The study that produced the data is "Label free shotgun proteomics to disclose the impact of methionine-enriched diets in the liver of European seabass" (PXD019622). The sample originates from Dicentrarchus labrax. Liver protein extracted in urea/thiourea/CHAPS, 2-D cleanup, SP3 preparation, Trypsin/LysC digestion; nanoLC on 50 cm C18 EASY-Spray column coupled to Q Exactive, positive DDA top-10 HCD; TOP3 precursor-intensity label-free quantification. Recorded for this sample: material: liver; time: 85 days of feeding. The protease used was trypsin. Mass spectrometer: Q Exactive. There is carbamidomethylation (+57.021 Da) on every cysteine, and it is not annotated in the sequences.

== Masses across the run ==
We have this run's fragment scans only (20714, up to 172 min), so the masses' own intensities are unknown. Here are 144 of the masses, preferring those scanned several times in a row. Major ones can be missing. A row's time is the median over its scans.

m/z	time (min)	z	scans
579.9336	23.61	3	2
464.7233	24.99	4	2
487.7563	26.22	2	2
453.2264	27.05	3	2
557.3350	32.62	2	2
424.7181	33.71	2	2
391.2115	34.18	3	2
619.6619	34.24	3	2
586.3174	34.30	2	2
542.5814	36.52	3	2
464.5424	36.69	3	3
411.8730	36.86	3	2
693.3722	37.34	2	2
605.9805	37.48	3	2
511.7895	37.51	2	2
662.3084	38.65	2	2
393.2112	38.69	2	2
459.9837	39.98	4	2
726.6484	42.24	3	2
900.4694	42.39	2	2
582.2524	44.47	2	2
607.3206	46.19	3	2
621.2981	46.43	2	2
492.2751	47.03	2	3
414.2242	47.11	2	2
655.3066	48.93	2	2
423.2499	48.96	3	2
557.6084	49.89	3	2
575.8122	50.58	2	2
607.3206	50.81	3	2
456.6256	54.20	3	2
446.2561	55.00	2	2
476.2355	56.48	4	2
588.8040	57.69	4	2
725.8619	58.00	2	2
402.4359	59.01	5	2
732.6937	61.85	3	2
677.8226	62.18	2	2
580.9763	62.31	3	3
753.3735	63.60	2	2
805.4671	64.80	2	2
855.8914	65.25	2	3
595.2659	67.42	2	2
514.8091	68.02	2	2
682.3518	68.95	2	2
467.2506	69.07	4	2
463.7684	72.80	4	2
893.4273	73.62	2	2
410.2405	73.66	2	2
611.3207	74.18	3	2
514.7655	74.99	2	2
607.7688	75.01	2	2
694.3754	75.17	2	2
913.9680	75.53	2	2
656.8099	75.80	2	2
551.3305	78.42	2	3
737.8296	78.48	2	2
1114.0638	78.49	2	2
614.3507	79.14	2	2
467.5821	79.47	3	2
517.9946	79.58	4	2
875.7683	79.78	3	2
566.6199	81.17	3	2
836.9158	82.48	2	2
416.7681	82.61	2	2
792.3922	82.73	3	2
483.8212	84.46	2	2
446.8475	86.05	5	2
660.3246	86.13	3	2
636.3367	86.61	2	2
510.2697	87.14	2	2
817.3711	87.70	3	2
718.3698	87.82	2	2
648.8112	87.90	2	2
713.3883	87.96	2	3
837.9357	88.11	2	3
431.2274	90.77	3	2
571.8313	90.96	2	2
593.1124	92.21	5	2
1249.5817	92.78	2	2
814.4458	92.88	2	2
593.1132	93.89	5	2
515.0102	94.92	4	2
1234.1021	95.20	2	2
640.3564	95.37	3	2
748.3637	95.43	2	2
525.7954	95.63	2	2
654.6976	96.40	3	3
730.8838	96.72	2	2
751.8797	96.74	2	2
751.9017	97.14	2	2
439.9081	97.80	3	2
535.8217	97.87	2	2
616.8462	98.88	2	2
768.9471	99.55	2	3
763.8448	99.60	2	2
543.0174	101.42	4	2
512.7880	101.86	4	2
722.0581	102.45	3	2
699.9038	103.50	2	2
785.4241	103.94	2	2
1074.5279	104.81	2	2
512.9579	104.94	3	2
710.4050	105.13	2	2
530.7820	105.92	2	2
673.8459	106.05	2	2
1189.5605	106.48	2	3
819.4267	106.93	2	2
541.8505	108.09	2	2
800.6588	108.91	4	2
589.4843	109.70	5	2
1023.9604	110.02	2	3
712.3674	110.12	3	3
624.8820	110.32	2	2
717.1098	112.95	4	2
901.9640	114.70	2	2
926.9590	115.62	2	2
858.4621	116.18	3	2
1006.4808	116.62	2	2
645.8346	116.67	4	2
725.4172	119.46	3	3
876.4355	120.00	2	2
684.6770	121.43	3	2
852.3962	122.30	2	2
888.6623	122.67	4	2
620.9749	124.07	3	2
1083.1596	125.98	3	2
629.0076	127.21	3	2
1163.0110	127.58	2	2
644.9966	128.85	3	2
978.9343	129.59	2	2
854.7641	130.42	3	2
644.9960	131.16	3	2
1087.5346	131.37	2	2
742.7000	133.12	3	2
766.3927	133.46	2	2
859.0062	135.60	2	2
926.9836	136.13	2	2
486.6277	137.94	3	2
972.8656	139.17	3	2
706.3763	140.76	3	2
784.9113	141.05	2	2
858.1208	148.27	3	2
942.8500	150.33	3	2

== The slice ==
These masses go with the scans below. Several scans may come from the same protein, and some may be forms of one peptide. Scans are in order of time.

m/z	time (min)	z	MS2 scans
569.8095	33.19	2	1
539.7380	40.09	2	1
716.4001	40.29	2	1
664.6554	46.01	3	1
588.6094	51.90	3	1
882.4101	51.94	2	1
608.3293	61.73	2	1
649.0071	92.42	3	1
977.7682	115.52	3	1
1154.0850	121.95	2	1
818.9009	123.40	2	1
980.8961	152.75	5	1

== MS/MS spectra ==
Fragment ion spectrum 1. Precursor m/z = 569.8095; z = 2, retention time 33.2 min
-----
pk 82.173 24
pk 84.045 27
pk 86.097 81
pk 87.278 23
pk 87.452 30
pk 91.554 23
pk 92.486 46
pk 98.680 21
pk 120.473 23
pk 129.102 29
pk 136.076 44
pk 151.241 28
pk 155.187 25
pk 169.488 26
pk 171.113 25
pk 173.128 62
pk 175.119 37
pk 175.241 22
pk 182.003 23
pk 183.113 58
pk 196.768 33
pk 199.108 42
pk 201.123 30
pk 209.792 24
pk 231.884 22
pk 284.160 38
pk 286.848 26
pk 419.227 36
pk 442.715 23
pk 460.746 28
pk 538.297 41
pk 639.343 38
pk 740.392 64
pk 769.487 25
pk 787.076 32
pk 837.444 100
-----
Annotated peaks: y1 175.119, y4 538.297, y5 639.343, y6 740.392, y7 837.444, y7(2+) 419.227, b2 201.123, y8-H2O(2+) 460.746, b2-H2O 183.113, b3-H2O 284.160, a2 173.128, int(TP-CO) 171.113, int(TP) 199.108, imm(Y) 136.076
Peptide candidates: {"VTTPTTTVYR": "99%"}

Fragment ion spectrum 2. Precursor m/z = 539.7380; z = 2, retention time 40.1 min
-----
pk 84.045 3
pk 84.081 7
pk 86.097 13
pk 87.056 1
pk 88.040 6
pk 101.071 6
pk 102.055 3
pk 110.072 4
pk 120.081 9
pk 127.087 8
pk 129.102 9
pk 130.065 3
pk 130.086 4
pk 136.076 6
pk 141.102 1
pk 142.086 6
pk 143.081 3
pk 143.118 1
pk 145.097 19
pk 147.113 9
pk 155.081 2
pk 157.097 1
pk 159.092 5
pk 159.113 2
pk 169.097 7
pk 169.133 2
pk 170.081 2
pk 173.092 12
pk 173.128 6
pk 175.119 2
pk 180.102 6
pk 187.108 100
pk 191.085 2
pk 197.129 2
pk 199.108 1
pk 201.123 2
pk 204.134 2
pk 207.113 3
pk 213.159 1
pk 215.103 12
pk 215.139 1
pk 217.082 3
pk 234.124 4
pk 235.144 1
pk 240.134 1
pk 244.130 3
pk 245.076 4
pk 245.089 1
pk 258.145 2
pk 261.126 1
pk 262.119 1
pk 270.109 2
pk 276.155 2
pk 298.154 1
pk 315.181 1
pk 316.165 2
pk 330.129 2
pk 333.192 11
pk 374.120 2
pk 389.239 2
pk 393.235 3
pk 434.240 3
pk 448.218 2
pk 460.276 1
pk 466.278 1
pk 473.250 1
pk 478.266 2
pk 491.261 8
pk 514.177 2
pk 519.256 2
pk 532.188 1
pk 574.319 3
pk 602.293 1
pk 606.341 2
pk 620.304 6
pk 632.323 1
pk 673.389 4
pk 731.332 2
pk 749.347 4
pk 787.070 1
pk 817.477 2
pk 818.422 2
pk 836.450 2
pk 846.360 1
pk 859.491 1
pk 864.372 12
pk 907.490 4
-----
Annotated peaks: y1 147.113, y2 333.192, y3 434.240, y4 491.261, y5 620.304, y6 749.347, y7 864.372, b2 215.103, b3 330.129, y1-H2O 129.102, y1-NH3 130.086, y2-H2O 315.181, y2-NH3 316.165, y4-H2O 473.250, y5-H2O 602.293, y6-H2O 731.332, y7-H2O 846.360, a1 88.040, a2 187.108, int(DE-CO) 217.082, int(DE) 245.076, int(DEE) 374.120, imm(E-H2O) 84.045, imm(K-NH3) 84.081, imm(E) 102.055, imm(W) 159.092
Peptide candidates: {"DVDEEGTWK": "99%"}
Another precursor seems to contribute: TAAYVNAIEK (2+), giving b2 173.092, b3 244.130, y2 276.155, y3 389.239, y4 460.276, y5 574.319, y6 673.389, y7 836.450, y8 907.490

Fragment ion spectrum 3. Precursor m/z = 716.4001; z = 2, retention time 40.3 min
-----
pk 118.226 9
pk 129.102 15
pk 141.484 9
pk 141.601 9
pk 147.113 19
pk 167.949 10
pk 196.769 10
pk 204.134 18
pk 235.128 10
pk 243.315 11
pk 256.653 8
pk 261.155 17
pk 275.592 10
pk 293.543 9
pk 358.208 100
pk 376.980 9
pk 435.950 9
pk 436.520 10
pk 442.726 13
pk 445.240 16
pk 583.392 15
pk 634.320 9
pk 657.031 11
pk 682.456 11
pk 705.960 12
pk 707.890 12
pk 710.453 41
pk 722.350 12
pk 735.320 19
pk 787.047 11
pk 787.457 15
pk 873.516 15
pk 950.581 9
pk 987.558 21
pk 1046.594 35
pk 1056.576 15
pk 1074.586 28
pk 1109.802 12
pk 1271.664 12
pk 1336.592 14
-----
Annotated peaks: y1 147.113, y2 204.134, y3 261.155, y4 358.208, y5 445.240, y7 722.350, b6 710.453, b7 873.516, b8 987.558, b9 1074.586, y1-H2O 129.102, b9-H2O 1056.576, a6 682.456, a9 1046.594, prec-NH3(2+) 707.890
Peptide candidates: {"LREVLVYNSPGGK": "99%"}

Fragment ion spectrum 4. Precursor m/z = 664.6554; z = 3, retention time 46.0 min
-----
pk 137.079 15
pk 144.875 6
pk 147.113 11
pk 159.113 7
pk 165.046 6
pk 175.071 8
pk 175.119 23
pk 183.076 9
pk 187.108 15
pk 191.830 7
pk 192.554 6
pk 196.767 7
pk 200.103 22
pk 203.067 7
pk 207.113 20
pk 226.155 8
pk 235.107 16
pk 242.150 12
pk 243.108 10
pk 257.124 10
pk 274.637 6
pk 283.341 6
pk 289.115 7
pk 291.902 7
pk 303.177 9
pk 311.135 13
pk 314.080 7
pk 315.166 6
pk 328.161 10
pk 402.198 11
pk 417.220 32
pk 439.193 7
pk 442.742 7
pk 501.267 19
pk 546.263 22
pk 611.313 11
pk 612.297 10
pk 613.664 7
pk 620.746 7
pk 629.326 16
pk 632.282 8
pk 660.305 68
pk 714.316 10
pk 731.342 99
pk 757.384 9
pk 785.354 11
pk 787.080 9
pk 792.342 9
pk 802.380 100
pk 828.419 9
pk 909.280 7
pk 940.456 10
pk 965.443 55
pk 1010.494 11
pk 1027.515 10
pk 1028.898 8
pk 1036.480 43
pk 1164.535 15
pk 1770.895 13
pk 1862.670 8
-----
Annotated peaks: y1 175.119, y2 303.177, y3 417.220, y4 546.263, y5 660.305, y6 731.342, y7 802.380, y8 965.443, y9 1036.480, y10 1164.535, b2 187.108, b5 501.267, b6 629.326, b7 757.384, b8 828.419, b10 1027.515, y6-NH3 714.316, y7-NH3 785.354, b6-H2O 611.313, b6-NH3 612.297, b10-NH3 1010.494, a2 159.113, int(SS) 175.071, int(QA) 200.103, int(AY-CO) 207.113, int(AY) 235.107, int(LQ) 242.150, int(NQ) 243.108, int(QQ) 257.124, int(SSN) 289.115, int(SNL) 315.166, int(QQA) 328.161, int(SSNL) 402.198
Peptide candidates: {"VSSNLQQAQAYAANENQR": "99%"}

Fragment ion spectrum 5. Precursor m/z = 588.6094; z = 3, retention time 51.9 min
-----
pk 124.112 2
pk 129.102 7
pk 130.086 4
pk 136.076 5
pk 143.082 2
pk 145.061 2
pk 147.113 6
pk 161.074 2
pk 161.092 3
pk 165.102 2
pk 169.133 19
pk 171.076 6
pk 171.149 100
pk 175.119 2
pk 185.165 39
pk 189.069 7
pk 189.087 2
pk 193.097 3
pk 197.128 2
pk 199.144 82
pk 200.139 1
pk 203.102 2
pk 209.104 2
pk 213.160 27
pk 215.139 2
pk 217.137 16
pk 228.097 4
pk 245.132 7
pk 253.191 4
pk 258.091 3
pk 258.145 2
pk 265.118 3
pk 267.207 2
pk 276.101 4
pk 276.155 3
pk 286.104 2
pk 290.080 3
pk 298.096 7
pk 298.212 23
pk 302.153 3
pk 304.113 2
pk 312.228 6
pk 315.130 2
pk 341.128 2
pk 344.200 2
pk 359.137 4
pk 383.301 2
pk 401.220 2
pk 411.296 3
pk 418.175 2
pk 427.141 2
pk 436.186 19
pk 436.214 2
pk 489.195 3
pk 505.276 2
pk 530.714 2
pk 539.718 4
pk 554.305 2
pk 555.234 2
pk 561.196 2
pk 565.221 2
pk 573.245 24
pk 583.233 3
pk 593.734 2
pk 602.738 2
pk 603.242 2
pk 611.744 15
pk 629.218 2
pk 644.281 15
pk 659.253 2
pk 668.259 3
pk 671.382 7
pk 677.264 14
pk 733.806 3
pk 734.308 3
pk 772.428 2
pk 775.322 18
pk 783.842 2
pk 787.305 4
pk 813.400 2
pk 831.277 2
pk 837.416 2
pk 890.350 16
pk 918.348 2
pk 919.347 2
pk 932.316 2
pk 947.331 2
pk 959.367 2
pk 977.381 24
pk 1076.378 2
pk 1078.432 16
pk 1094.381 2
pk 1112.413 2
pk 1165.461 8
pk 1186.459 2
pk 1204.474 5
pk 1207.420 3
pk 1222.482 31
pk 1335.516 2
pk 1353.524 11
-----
Annotated peaks: y1 147.113, y2 276.155, y3 436.186, y4 573.245, y5 644.281, y6 775.322, y7 890.350, y8 977.381, y8(2+) 489.195, y9 1078.432, y9(2+) 539.718, y10 1165.461, y10(2+) 583.233, y11 1222.482, y11(2+) 611.744, y12 1353.524, y12(2+) 677.264, y13(2+) 733.806, b2 199.144, b3 298.212, b4 411.296, y1-H2O 129.102, y1-NH3 130.086, y2-H2O 258.145, y3-H2O 418.175, y4-H2O 555.234, y8-H2O 959.367, y9-H2O(2+) 530.714, y11-H2O 1204.474, y11-H2O(2+) 602.738, y12-H2O 1335.516, y12-H2O(2+) 668.259, a2 171.149, a4 383.301, int(GS) 145.061, int(MG-CO) 161.074, int(ST-CO) 161.092, int(ST-H2O) 171.076, int(VL-CO) 185.165, int(MG) 189.069, int(ST) 189.087, int(AH) 209.104, int(VL) 213.160, int(LM-CO) 217.137, int(LM) 245.132, int(MGS-H2O) 258.091, int(MGS) 276.101, int(TSD-H2O) 286.104, int(CE) 290.080, int(HC) 298.096, int(LMG) 302.153, int(TSD) 304.113, int(VVL) 312.228, int(VLM) 344.200, int(VLMG) 401.220, int(HCE) 427.141, y11-H2O(2+)+i 603.242, y13(2+)+i 734.308
Peptide candidates: {"VVVLMGSTSDMAHCEK": "99%"}

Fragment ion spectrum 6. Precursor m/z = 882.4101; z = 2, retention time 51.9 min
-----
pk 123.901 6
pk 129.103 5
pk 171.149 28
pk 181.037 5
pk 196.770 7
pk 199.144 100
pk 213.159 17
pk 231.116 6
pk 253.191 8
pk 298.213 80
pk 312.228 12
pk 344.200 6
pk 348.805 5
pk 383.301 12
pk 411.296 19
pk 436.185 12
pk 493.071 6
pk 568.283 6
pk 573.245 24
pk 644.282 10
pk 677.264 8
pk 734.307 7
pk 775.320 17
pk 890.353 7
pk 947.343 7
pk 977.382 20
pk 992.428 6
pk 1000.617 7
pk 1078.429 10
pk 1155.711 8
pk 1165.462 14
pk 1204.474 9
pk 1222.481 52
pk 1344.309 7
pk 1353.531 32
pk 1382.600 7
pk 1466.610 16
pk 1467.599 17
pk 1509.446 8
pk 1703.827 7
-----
The same neutral mass as scan 5, at another charge and at about the same time. Recurring here: that scan's y6, y7, y8, y9, y10, y11, y12 and y12(2+).
Annotated peaks: y3 436.185, y4 573.245, y5 644.282, y6 775.320, y7 890.353, y8 977.382, y9 1078.429, y10 1165.462, y11 1222.481, y12 1353.531, y12(2+) 677.264, y13 1466.610, b2 199.144, b3 298.213, b4 411.296, y1-H2O 129.103, y11-H2O 1204.474, a2 171.149, a4 383.301, int(VL) 213.159, int(VVL) 312.228, int(VLM) 344.200
Peptide candidates: {"VVVLMGSTSDMAHCEK": "99%"}

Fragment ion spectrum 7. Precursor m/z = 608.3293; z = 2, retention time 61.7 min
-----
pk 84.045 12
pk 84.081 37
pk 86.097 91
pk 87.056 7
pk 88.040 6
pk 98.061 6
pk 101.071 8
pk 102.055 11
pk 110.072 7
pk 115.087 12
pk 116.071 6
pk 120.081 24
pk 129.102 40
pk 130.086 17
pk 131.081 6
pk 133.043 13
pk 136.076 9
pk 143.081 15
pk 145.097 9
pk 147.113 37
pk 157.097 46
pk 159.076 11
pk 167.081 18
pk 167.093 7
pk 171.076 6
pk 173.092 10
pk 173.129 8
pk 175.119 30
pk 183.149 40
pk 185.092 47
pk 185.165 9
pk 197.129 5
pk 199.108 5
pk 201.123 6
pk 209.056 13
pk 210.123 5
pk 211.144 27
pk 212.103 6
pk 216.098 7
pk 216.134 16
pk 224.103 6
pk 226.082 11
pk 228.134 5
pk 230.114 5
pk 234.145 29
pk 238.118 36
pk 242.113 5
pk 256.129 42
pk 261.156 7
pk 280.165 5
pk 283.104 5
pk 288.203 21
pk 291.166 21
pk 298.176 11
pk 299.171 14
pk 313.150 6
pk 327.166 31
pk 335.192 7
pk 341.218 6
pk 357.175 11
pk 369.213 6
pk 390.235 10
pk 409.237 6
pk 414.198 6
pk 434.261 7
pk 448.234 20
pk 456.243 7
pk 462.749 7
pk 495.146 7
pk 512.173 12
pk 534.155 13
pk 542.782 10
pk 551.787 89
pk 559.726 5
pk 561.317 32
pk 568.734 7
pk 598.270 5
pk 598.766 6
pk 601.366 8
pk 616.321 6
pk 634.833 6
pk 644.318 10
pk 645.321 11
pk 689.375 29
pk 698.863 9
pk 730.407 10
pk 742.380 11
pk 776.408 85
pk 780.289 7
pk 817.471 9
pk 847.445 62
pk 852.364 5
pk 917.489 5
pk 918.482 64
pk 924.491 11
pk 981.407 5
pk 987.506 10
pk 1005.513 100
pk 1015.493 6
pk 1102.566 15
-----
Annotated peaks: y1 175.119, y2 288.203, y3 448.234, y4 561.317, y5 689.375, y6 776.408, y7 847.445, y8 918.482, y9 1005.513, y10 1102.566, y10(2+) 551.787, b2 211.144, b3 298.176, b4 369.213, y9-H2O 987.506, y10-H2O(2+) 542.782, b3-H2O 280.165, a2 183.149, a4 341.218, int(AA-CO) 115.087, int(SA-CO) 131.081, int(AA) 143.081, int(PS-CO) 157.097, int(SA) 159.076, int(PS-H2O) 167.081, int(PS) 185.092, int(SAA-H2O) 212.103, int(SQ) 216.098, int(SAA) 230.114, int(PSA-H2O) 238.118, int(PSA) 256.129, int(PSAA) 327.166, int(PSAAS) 414.198, imm(Q-NH3) 84.045, imm(L/I) 86.097, imm(Q) 101.071, imm(C(cam)) 133.043
Peptide candidates: {"IPSAASQLCLR": "99%"}

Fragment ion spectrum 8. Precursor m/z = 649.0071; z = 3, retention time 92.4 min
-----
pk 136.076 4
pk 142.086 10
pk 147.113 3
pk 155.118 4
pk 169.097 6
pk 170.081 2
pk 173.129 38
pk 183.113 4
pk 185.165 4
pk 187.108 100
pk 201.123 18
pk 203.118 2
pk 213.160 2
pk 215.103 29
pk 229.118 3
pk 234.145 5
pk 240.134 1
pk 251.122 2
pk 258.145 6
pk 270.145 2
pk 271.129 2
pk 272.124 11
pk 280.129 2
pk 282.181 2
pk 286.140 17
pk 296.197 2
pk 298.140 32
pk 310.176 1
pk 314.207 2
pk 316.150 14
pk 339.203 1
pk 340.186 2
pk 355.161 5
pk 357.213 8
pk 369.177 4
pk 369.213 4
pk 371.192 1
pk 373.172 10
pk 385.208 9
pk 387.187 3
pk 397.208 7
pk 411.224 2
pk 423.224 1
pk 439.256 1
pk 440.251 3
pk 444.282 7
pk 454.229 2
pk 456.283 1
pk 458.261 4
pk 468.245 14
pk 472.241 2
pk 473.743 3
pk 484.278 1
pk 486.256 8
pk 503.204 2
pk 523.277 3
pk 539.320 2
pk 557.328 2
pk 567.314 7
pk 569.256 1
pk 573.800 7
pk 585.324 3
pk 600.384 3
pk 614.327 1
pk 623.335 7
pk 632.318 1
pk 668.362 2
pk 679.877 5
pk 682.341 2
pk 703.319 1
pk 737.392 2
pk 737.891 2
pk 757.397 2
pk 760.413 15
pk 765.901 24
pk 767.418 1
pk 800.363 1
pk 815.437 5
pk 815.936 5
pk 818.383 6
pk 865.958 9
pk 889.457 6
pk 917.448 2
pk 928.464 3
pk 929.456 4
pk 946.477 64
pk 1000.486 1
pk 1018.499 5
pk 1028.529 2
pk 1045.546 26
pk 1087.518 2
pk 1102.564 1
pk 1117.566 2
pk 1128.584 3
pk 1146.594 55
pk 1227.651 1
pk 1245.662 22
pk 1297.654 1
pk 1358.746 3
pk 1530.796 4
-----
Annotated peaks: y1 147.113, y2 234.145, y4 444.282, y5 600.384, y6 760.413, y7 889.457, y8 946.477, y8(2+) 473.743, y9 1045.546, y9(2+) 523.277, y10 1146.594, y10(2+) 573.800, y11 1245.662, y11(2+) 623.335, y12 1358.746, y12(2+) 679.877, y13(2+) 737.392, y14 1530.796, y14(2+) 765.901, y15(2+) 815.437, y16(2+) 865.958, b2 215.103, b3 316.150, b5 472.241, y8-H2O 928.464, y8-NH3 929.456, y9-NH3 1028.529, y10-H2O 1128.584, y11-H2O 1227.651, y11-H2O(2+) 614.327, b3-H2O 298.140, b4-H2O 397.208, b5-H2O 454.229, b6-H2O 569.256, b7-H2O 682.341, a2 187.108, int(VT-CO) 173.129, int(VT-H2O) 183.113, int(IV-CO) 185.165, int(VT) 201.123, int(IV) 213.160, int(DI) 229.118, int(TVG-H2O) 240.134, int(TVG) 258.145, int(VGD) 272.124, int(GDI) 286.140, int(IVT-H2O) 296.197, int(IVT) 314.207, int(VTVG) 357.213, int(TVGD) 373.172, int(VGDI) 385.208, int(TVGE) 387.187, int(GECR) 503.204, y13(2+)+i 737.891, y15(2+)+i 815.936
Peptide candidates: {"DVTVGDIVTVGECRPLSK": "99%"}

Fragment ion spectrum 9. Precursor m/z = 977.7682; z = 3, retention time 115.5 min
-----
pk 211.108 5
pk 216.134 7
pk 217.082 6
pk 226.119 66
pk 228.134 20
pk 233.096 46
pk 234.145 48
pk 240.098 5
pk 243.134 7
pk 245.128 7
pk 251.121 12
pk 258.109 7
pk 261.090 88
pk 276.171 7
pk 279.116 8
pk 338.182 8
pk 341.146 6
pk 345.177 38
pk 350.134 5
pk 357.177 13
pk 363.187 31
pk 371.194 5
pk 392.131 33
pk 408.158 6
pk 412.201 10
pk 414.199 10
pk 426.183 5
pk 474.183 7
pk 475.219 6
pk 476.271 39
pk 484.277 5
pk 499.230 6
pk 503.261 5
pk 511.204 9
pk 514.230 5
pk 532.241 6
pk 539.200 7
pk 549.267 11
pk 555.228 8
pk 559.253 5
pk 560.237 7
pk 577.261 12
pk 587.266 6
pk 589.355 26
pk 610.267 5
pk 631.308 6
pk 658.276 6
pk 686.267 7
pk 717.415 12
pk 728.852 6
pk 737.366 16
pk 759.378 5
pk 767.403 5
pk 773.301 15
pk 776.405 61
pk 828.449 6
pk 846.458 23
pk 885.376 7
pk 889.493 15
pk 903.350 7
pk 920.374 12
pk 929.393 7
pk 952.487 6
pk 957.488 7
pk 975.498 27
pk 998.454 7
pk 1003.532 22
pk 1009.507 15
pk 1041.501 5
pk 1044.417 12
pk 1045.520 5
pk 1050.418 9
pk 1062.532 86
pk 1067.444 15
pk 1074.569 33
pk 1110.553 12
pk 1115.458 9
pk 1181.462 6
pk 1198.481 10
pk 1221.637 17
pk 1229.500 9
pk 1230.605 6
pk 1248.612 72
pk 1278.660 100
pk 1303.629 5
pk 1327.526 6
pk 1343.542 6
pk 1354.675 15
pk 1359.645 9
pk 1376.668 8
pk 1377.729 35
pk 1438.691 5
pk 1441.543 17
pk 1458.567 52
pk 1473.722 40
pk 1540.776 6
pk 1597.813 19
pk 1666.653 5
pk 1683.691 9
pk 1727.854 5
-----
Annotated peaks: y2 234.145, y3 363.187, y4 476.271, y5 589.355, y6 717.415, y7 846.458, y8 975.498, y9 1062.532, y10 1248.612, y11 1376.668, y12 1473.722, y12(2+) 737.366, b2 261.090, b3 392.131, b4 539.200, b5 686.267, b7 929.393, b8 1044.417, b9 1115.458, b10 1229.500, b11 1343.542, b12 1458.567, b14 1683.691, y2-H2O 216.134, y3-H2O 345.177, y7-H2O 828.449, y8-H2O 957.488, y10-H2O 1230.605, y11-NH3 1359.645, y12-NH3(2+) 728.852, b12-NH3 1441.543, b14-NH3 1666.653, a2 233.096, a4 511.204, a5 658.276, int(SE) 217.082, int(PQ) 226.119, int(EQ-H2O) 240.098, int(LE) 243.134, int(MF-CO) 251.121, int(EQ) 258.109, int(FK) 276.171, int(MF) 279.116, int(DPQ) 341.146, int(EQL) 371.194, int(EMF) 408.158, int(PQW) 412.201, int(MFF) 426.183, int(SEEQ) 474.183, int(EQLL) 484.277, int(PQWS) 499.230, int(EMFF) 555.228
Peptide candidates: {"MEMFFKDDANNDPQWSEEQLLESK": "99%"}
Another precursor seems to contribute: NLEGYVGFANLPNQVYR (2+), giving b2 228.134, y2 338.182, b3 357.177, b4 414.199, b5 577.261, y6 776.405, y7 889.493, y8 1003.532, y9 1074.569, y10 1221.637, y11 1278.660, y12 1377.729, y14 1597.813

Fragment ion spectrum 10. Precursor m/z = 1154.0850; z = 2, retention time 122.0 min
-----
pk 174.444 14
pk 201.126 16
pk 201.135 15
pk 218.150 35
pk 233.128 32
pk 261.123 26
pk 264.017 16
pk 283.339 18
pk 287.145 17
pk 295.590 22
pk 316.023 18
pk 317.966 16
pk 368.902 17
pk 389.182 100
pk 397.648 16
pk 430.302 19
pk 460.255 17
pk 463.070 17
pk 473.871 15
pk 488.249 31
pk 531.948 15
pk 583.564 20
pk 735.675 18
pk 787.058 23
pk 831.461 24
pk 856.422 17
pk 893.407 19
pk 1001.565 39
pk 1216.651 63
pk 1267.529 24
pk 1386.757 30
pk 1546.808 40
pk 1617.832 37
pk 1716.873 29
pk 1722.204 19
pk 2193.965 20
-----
Annotated peaks: y2 218.150, y4 430.302, y8 831.461, y10 1001.565, y12 1216.651, y14 1386.757, y15 1546.808, y16 1617.832, y17 1716.873, y2-NH3 201.126, int(PYQ) 389.182, int(PYQV) 488.249
Peptide candidates: {"TTPYQVACGISQGLADNTVIAK": "90%"}

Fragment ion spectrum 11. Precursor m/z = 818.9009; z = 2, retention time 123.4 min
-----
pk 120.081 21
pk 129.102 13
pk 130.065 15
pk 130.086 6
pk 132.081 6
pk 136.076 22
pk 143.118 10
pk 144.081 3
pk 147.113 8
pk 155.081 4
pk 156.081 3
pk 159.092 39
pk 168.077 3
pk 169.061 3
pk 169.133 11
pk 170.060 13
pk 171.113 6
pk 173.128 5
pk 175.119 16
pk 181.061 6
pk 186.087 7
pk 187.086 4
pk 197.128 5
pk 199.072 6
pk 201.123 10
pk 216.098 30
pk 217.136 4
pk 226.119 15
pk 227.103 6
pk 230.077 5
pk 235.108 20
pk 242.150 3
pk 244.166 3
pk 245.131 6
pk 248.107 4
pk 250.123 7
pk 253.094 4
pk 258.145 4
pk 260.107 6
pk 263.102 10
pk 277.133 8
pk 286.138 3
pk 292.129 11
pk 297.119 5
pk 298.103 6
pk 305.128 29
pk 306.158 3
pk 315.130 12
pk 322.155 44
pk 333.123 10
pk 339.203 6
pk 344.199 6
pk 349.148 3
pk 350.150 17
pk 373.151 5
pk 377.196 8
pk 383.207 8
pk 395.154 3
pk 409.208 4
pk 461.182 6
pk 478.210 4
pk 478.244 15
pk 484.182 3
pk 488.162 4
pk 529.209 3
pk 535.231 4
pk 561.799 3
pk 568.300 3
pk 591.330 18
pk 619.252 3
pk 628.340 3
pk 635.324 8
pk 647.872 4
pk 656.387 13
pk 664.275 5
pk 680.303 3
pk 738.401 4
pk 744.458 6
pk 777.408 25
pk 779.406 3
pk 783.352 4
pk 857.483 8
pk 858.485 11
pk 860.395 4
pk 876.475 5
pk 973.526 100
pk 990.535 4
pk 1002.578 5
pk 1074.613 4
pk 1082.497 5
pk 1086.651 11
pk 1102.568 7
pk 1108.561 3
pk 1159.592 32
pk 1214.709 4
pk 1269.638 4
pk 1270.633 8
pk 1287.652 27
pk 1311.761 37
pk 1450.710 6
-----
Annotated peaks: y1 175.119, y2 306.158, y3 377.196, y4 478.244, y5 591.330, y6 777.408, y7 876.475, y8 973.526, y9 1102.568, y10 1159.592, y11 1287.652, y12 1450.710, b2 350.150, b3 478.210, b4 535.231, b5 664.275, b7 860.395, y11-H2O 1269.638, y11-NH3 1270.633, y11-H2O(2+) 635.324, b3-NH3 461.182, a2 322.155, int(PV-CO) 169.133, int(QG) 186.087, int(PV) 197.128, int(EP) 227.103, int(YQ) 292.129, int(QGE-H2O) 297.119, int(QGE) 315.130, int(YQG) 349.148, int(PVW) 383.207, imm(Y) 136.076, imm(W) 159.092
Peptide candidates: {"WYQGEPVWLTAMR": "99%"}

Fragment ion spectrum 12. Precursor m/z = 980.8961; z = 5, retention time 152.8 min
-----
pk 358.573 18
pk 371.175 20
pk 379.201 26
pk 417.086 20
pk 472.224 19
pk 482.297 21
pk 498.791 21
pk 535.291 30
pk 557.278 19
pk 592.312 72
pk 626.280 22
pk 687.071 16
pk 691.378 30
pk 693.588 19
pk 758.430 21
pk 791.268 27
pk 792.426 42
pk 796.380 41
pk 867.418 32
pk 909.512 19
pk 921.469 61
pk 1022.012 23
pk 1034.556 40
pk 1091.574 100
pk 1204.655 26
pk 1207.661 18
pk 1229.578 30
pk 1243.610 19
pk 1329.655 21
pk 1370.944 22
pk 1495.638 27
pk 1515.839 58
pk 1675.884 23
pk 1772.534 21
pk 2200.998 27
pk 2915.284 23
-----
Annotated peaks: no ion series assigned
Peptide candidates: none found

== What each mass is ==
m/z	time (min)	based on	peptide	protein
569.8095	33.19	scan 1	VTTPTTTVYR	threonine--tRNA ligase (A0A8C4H8M9)
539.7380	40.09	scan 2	DVDEEGTWK	C-type lectin domain-containing protein (A0A8C4ELJ4)
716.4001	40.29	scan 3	LREVLVYNSPGGK	fdps
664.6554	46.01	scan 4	VSSNLQQAQAYAANENQR	dpp3
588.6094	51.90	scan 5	VVVLMGSTSDMAHCEK	paics
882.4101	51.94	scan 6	VVVLMGSTSDMAHCEK	paics
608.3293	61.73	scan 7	IPSAASQLCLR	enpp1
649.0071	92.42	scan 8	DVTVGDIVTVGECRPLSK	Small ribosomal subunit protein uS17 (A0A8P4GBA0)
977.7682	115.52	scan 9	MEMFFKDDANNDPQWSEEQLLESK	paics
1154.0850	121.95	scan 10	TTPYQVACGISQGLADNTVIAK	threonine--tRNA ligase (A0A8C4H8M9)
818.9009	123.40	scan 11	WYQGEPVWLTAMR	enpp1
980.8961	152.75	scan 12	unassigned	-

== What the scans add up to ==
- Scans 1 and 10: 2 peptides of threonine--tRNA ligase (A0A8C4H8M9). These scans cover residues 91-112 and 236-245 of its 716 residues.
- Scans 5, 6 and 9: 2 peptides of PurE domain-containing protein (paics, A0A8C4F1X2). These scans cover residues 726-749 and 868-883 of its 1025 residues.
- Scans 7 and 11: 2 peptides of Ectonucleotide pyrophosphatase/phosphodiesterase 1 (enpp1, A0A8C4GI86). These scans cover residues 183-195 and 605-615 of its 798 residues.